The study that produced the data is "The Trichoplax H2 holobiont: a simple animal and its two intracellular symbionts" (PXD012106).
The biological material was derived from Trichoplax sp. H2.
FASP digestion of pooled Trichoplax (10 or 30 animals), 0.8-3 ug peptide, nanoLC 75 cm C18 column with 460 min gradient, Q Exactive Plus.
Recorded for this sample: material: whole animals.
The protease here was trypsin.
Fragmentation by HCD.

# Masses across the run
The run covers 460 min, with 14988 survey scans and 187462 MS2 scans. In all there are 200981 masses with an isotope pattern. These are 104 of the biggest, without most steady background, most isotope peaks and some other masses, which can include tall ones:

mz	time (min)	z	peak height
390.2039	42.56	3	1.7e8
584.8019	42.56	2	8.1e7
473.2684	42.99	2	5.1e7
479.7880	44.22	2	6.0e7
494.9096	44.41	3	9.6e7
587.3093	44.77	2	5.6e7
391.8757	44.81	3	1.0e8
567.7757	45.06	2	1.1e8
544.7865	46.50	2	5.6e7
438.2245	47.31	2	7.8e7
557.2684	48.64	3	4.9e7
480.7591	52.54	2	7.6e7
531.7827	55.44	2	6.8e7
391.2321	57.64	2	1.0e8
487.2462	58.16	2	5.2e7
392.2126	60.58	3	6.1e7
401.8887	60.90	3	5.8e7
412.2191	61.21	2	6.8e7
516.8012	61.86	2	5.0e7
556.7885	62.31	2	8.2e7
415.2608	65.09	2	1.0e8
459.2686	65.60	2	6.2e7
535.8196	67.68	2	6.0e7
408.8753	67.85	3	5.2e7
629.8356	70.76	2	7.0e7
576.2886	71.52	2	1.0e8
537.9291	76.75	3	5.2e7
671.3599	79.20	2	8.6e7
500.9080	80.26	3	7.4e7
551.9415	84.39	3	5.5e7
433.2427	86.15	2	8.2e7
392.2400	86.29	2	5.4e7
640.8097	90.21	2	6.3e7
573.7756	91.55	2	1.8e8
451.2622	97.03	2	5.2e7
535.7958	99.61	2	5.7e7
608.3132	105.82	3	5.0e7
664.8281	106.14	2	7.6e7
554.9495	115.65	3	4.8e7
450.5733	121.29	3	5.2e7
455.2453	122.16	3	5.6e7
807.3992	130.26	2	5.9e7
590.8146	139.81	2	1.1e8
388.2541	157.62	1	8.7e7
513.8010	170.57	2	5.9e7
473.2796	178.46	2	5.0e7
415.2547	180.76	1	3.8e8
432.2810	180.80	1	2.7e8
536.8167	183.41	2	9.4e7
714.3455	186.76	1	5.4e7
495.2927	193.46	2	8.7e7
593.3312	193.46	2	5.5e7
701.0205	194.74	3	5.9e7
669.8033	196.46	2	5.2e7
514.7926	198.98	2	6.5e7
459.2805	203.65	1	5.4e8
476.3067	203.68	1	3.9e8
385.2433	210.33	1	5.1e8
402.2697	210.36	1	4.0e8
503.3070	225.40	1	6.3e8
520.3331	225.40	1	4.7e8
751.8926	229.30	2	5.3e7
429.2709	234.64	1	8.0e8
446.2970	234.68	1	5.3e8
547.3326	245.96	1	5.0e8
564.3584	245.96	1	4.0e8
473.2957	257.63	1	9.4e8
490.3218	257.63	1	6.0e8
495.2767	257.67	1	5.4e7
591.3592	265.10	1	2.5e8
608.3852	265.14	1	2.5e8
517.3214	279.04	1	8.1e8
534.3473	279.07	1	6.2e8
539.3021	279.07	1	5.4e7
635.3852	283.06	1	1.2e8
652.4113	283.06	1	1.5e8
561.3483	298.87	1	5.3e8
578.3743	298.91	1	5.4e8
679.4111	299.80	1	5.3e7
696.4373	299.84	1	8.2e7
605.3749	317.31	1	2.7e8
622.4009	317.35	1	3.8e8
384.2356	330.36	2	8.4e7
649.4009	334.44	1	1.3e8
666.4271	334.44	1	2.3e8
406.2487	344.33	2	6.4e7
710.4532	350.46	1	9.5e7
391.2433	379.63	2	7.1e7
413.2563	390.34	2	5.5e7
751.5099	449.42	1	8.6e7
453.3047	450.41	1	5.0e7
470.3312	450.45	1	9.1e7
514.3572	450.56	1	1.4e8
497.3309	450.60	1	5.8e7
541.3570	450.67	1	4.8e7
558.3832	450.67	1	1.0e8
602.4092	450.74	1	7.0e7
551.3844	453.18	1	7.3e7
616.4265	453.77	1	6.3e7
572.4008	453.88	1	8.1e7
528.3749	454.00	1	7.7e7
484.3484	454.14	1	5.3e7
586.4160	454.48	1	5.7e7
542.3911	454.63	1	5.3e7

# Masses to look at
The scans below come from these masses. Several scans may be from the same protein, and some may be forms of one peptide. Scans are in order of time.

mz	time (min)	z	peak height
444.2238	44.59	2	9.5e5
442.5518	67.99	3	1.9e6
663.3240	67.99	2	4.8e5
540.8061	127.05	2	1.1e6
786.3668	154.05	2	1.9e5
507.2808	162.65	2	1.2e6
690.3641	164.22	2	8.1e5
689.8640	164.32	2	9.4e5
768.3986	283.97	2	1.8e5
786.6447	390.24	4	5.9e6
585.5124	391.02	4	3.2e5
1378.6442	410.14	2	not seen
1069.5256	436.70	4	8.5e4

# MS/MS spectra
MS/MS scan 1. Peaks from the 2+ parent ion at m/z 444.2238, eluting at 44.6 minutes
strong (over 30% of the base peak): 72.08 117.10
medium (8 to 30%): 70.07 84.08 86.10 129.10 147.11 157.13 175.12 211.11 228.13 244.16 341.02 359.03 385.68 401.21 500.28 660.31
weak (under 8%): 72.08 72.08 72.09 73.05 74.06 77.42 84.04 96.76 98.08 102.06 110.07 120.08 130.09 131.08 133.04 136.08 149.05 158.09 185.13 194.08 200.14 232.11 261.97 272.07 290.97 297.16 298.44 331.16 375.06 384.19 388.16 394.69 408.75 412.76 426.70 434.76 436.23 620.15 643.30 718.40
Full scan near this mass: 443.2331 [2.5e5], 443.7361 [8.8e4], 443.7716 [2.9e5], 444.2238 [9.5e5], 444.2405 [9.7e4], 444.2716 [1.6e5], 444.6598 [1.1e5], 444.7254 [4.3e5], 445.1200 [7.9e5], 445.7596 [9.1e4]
Assignment: VQC(cam)VPER (prob. 0.99)
Interpreted peaks: {"70.07": "P immonium", "72.08": "V immonium", "84.04": "E-H2O immonium", "102.06": "E immonium", "133.04": "C(cam) immonium", "158.09": "y1-NH3", "175.12": "y1", "200.14": "a2", "211.11": "b2-NH3", "228.13": "b2", "384.19": "y3-NH3", "385.68": "y6-H2O++", "388.16": "b3", "394.69": "y6++", "401.21": "y3", "500.28": "y4", "660.31": "y5"}

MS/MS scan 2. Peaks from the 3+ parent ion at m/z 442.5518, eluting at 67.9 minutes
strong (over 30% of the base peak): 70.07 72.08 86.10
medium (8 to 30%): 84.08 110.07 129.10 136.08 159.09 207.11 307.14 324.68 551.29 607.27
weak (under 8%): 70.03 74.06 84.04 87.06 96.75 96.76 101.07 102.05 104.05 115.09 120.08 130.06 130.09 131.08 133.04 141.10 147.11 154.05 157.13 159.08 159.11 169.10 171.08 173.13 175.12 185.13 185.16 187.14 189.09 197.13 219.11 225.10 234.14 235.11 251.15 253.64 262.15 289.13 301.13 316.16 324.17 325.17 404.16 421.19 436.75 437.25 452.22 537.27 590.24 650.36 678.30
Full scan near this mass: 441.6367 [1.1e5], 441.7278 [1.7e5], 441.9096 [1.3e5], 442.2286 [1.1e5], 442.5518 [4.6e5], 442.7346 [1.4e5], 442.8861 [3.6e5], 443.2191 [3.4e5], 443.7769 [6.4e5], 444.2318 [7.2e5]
Assignment: VSHLNPAWNC(cam)K (prob. 0.99)
Interpreted peaks: {"70.07": "P immonium", "72.08": "V immonium", "74.06": "y1++", "84.08": "K-NH3 immonium", "86.10": "L/I immonium", "87.06": "N immonium", "110.07": "H immonium", "129.10": "y1-H2O", "130.09": "y1-NH3", "133.04": "C(cam) immonium", "147.11": "y1", "159.09": "W immonium", "159.11": "a2", "169.10": "b2-H2O", "225.10": "int SH", "251.15": "int HL", "289.13": "y2-H2O", "301.13": "int WN", "307.14": "y2", "316.16": "b6-NH3++", "324.17": "b3", "324.68": "b6++", "404.16": "y3-NH3", "421.19": "y3", "437.25": "b4", "452.22": "int SHLN", "551.29": "b5", "590.24": "y4-NH3", "607.27": "y4", "678.30": "y5"}

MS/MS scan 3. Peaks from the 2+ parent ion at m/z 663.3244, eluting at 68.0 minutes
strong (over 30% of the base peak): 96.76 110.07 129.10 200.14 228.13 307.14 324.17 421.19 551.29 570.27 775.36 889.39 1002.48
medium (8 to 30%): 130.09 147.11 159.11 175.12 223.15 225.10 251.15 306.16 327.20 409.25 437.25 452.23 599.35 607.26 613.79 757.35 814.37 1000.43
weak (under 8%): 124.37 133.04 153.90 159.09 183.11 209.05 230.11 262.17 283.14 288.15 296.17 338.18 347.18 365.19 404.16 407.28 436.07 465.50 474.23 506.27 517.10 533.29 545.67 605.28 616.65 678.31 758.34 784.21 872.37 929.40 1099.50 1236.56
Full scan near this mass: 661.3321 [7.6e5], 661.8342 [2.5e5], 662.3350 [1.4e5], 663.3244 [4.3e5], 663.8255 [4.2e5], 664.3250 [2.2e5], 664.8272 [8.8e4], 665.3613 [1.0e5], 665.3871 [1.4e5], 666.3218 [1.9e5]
Same neutral mass as scan 2, in a different charge state and at about the same time. Recurring here: scan 2's b3, b4, b5, y1, y2, y3, y4 and y5.
Assignment: VSHLNPAWNC(cam)K (prob. 0.99)
Interpreted peaks: {"110.07": "H immonium", "129.10": "y1-H2O", "130.09": "y1-NH3", "133.04": "C(cam) immonium", "147.11": "y1", "159.09": "W immonium", "159.11": "a2", "200.14": "int LN-CO", "223.15": "int HL-CO", "225.10": "int SH", "228.13": "int LN", "251.15": "int HL", "283.14": "int NPA", "296.17": "a3", "306.16": "b3-H2O", "307.14": "y2", "324.17": "b3", "338.18": "int SHL", "365.19": "int HLN", "404.16": "y3-NH3", "409.25": "a4", "421.19": "y3", "437.25": "b4", "452.23": "int SHLN", "533.29": "b5-H2O", "551.29": "b5", "570.27": "y9++", "605.28": "y10-NH3++", "607.26": "y4", "613.79": "y10++", "678.31": "y5", "775.36": "y6", "872.37": "y7-NH3", "889.39": "y7", "1002.48": "y8"}

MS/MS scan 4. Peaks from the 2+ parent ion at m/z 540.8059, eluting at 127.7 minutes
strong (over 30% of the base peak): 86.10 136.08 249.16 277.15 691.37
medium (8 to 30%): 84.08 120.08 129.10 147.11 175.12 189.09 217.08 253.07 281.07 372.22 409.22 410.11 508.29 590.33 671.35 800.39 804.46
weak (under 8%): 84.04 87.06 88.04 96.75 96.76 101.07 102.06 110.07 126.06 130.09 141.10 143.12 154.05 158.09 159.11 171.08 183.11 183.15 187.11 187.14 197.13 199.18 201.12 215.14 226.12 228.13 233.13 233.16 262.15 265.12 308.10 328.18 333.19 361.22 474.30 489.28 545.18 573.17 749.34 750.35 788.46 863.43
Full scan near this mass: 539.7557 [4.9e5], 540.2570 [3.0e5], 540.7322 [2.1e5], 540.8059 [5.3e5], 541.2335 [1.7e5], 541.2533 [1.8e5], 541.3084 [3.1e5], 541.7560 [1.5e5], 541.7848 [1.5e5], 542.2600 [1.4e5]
Assignment: YLITTGVSAR (prob. 0.99)
Interpreted peaks: {"86.10": "L/I immonium", "136.08": "Y immonium", "158.09": "y1-NH3", "159.11": "int VS-CO", "175.12": "y1", "187.11": "int VS", "187.14": "int IT-CO", "197.13": "int IT-H2O", "215.14": "int IT", "249.16": "a2", "277.15": "b2", "333.19": "y3", "372.22": "b3-H2O", "489.28": "y5", "590.33": "y6", "691.37": "y7", "804.46": "y8"}

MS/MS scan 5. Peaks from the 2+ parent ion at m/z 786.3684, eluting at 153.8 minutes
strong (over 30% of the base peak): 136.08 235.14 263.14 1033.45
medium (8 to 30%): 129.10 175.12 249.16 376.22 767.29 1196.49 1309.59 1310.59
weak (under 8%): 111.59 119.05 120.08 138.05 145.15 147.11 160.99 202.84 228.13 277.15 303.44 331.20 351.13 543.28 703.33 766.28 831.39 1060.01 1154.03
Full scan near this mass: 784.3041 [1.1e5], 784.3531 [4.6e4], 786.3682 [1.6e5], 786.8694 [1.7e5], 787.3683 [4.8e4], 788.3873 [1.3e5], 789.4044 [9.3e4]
Assignment: YVLYSDQNNNWR (prob. 0.99)
Interpreted peaks: {"136.08": "Y immonium", "175.12": "y1", "235.14": "a2", "249.16": "int LY-CO", "263.14": "b2", "277.15": "int LY", "376.22": "b3", "703.33": "y5", "831.39": "y6", "1033.45": "y8", "1196.49": "y9", "1309.59": "y10", "1310.59": "y10 M+1"}

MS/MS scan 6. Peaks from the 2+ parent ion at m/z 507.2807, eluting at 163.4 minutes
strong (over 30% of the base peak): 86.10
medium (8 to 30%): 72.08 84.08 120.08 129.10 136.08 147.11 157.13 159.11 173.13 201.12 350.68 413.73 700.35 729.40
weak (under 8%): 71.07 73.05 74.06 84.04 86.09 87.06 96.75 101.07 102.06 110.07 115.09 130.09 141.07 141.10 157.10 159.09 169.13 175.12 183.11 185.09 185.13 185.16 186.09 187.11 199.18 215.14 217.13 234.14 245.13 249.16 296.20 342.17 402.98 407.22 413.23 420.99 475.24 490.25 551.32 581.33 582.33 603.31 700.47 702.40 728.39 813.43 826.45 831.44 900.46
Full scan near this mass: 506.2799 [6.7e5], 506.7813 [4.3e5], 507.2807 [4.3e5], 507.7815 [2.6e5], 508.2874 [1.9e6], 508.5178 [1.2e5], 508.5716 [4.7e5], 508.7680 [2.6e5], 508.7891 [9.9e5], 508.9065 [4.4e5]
Assignment: LSLPQNWR (prob. 0.99)
Interpreted peaks: {"84.04": "Q-NH3 immonium", "86.10": "L/I immonium", "87.06": "N immonium", "101.07": "Q immonium", "159.09": "W immonium", "173.13": "a2", "175.12": "y1", "183.11": "b2-H2O", "201.12": "b2", "296.20": "b3-H2O", "342.17": "y5-NH3++", "350.68": "y5++", "407.22": "y6++", "475.24": "y3", "700.35": "y5", "813.43": "y6", "900.46": "y7"}

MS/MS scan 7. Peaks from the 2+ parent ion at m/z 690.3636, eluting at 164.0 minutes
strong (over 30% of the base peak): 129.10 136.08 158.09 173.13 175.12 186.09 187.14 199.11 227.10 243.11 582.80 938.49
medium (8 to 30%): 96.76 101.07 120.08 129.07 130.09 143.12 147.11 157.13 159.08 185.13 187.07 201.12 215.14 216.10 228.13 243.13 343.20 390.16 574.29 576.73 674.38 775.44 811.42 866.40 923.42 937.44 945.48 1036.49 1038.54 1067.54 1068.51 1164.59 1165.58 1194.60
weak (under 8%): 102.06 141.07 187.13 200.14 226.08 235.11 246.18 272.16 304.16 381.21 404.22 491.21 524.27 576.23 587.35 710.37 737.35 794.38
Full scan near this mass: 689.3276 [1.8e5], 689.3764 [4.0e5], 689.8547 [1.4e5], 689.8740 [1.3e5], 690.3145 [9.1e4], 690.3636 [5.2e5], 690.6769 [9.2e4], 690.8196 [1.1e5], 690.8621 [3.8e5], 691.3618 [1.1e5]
Assignment: TLPEYTSAEVIR with an M+1 precursor (prob. 0.99)
Interpreted peaks: {"102.06": "E immonium", "136.08": "Y immonium", "158.09": "y1-NH3", "175.12": "y1", "187.14": "a2", "215.14": "b2", "390.16": "int PEY", "491.21": "int PEYT", "574.29": "y10-NH3++", "582.80": "y10++", "587.35": "y5", "674.38": "y6", "938.49": "y8", "1067.54": "y9", "1164.59": "y10"}

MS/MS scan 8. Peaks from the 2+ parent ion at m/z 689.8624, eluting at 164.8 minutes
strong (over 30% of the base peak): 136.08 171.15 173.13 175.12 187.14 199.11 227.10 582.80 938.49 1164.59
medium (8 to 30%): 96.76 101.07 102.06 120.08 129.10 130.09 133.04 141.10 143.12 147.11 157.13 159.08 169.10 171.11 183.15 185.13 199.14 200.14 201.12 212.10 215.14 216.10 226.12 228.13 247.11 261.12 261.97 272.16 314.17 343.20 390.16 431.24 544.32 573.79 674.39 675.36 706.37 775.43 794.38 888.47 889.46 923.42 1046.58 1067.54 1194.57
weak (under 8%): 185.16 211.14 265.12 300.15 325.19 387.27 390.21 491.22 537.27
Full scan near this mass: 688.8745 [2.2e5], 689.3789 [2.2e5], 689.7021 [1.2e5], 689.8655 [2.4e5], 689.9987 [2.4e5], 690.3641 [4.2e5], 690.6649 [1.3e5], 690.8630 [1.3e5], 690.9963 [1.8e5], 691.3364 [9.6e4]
Assignment: TLPEYTSAEVIR (prob. 0.99)
Interpreted peaks: {"102.06": "E immonium", "136.08": "Y immonium", "175.12": "y1", "187.14": "a2", "215.14": "b2", "300.15": "int AEV", "387.27": "y3", "390.16": "int PEY", "491.22": "int PEYT", "573.79": "y10-H2O++", "582.80": "y10++", "674.39": "y6", "775.43": "y7", "938.49": "y8", "1067.54": "y9", "1164.59": "y10"}

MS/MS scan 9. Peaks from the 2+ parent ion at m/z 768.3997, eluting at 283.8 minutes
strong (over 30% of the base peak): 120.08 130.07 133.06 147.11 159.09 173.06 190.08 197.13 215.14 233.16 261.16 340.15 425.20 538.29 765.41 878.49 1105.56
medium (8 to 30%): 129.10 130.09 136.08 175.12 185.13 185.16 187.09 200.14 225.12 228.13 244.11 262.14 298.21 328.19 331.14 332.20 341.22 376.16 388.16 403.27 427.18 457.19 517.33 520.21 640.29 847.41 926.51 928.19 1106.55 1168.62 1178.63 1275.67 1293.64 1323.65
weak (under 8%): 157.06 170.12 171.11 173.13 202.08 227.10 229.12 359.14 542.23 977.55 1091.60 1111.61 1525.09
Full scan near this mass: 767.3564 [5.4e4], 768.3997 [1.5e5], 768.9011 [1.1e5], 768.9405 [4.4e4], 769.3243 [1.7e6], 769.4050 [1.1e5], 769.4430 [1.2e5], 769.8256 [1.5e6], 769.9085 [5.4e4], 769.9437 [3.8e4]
Assignment: ELDSNVLNIIYDK (prob. 0.99)
Interpreted peaks: {"129.10": "y1-H2O", "130.09": "y1-NH3", "136.08": "Y immonium", "147.11": "y1", "215.14": "a2", "225.12": "b2-H2O", "262.14": "y2", "340.15": "b3-H2O", "425.20": "y3", "427.18": "b4-H2O", "538.29": "y4", "640.29": "b6-H2O", "765.41": "y6", "878.49": "y7", "977.55": "y8", "1091.60": "y9", "1111.61": "b10", "1178.63": "y10", "1275.67": "y11-H2O"}

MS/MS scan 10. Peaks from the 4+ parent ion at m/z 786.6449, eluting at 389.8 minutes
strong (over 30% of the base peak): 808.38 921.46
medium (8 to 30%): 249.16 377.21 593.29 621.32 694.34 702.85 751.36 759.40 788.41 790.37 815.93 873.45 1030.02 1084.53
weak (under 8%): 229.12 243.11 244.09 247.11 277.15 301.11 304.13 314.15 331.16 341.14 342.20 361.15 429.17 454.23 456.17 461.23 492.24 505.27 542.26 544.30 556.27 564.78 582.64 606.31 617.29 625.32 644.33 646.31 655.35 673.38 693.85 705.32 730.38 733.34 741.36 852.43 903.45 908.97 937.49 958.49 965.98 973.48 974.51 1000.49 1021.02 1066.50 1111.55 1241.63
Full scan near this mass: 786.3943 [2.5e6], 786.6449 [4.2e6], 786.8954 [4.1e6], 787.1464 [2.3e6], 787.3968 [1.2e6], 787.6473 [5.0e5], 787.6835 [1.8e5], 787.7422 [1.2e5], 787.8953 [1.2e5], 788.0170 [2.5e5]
Assignment: no peptide assigned

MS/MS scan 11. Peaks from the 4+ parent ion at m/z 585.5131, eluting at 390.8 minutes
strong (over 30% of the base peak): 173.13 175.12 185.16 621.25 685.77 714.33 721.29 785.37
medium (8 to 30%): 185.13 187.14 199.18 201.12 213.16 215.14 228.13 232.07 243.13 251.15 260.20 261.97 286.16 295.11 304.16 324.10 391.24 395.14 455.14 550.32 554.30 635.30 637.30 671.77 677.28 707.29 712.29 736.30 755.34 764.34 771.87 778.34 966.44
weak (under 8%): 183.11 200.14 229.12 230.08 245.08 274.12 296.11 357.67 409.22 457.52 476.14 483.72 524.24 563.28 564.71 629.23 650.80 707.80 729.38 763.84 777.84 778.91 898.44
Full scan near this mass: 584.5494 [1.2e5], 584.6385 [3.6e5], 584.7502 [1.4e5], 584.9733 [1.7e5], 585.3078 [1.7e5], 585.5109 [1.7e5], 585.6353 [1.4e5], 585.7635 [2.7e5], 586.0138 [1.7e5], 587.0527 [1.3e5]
Assignment: IGTHN(deam)GTFHC(cam)DEALAC(cam)YMLK (prob. 0.95)
Interpreted peaks: {"185.13": "int AL", "232.07": "int AC(cam)", "245.08": "int DE", "260.20": "y2", "295.11": "int YM", "296.11": "int C(cam)Y-CO", "324.10": "int C(cam)Y", "357.67": "y5++", "391.24": "y3", "395.14": "int AC(cam)Y", "409.22": "b4", "455.14": "int C(cam)YM", "457.52": "b12+++", "476.14": "int C(cam)DEA", "483.72": "b9++", "524.24": "b5", "554.30": "y4", "621.25": "b11++", "685.77": "b12++", "712.29": "b13-H2O++", "714.33": "y5", "721.29": "b13++", "777.84": "b14++", "778.34": "b14++ M+1", "785.37": "y6", "898.44": "y7", "966.44": "b9"}

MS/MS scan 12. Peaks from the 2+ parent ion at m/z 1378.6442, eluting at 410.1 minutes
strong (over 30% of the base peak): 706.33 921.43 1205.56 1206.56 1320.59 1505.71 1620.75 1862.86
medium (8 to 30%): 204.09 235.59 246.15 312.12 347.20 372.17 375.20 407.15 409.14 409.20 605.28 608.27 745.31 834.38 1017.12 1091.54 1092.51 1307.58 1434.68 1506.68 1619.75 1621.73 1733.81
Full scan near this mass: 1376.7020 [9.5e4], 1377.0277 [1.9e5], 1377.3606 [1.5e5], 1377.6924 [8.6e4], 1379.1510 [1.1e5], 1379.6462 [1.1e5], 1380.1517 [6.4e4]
Assignment: VYENFLEEIDAIDNGISQTEETAR (prob. 0.90)
Interpreted peaks: {"246.15": "y2", "347.20": "y3", "372.17": "int LEE", "407.15": "int YEN", "605.28": "y5", "706.33": "y6", "834.38": "y7", "921.43": "y8", "1091.54": "y10", "1205.56": "y11", "1320.59": "y12", "1619.75": "y15"}

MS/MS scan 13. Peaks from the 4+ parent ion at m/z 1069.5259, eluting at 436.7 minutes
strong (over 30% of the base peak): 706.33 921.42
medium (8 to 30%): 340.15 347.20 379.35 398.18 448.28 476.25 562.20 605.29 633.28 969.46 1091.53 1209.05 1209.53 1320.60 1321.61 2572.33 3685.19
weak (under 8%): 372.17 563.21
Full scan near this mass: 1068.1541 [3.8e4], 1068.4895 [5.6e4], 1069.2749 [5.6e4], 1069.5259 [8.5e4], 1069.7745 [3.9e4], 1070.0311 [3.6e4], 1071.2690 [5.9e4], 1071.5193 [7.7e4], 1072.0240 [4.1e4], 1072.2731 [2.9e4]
Assignment: ELDSNVLNIIYDKVYENFLEEIDAIDNGISQTEETAR with an M+2 precursor (prob. 0.55)
Interpreted peaks: {"340.15": "b3-H2O", "347.20": "y3", "372.17": "int LEE", "476.25": "y4", "605.29": "y5", "706.33": "y6", "921.42": "y8", "1091.53": "y10", "1320.60": "y12", "1321.61": "y12 M+1"}

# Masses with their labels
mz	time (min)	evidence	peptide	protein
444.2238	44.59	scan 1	VQC(cam)VPER	Uncharacterized protein (B3RLS8)
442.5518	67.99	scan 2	VSHLNPAWNC(cam)K	Uncharacterized protein (B3RLS8)
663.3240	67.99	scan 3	VSHLNPAWNC(cam)K	Uncharacterized protein (B3RLS8)
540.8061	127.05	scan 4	YLITTGVSAR	Uncharacterized protein (B3RLS8)
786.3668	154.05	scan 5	YVLYSDQNNNWR	Uncharacterized protein (B3RLS8)
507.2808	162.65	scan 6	LSLPQNWR	Uncharacterized protein (B3RLS8)
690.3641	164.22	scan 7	TLPEYTSAEVIR with an M+1 precursor	Uncharacterized protein (B3RLS8)
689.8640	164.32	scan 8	TLPEYTSAEVIR	Uncharacterized protein (B3RLS8)
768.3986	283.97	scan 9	ELDSNVLNIIYDK	Uncharacterized protein (B3RLS8)
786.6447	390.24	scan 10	no label	-
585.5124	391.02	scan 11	IGTHN(deam)GTFHC(cam)DEALAC(cam)YMLK	Uncharacterized protein (B3RLS8)
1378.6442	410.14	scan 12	VYENFLEEIDAIDNGISQTEETAR	Uncharacterized protein (B3RLS8)
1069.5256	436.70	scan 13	ELDSNVLNIIYDKVYENFLEEIDAIDNGISQTEETAR with an M+2 precursor (uncertain)	Uncharacterized protein (B3RLS8), if the peptide is right

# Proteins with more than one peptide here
- Scans 1, 2, 3, 4, 5, 6, 7, 8, 9, 11 and 12: 9 peptides of Uncharacterized protein (TRIADDRAFT_52107, B3RLS8, Trichoplax adhaerens). These scans cover residues 17-48, 120-177, 259-277 and 285-292 of its 337 residues. Scan 13 may belong here too.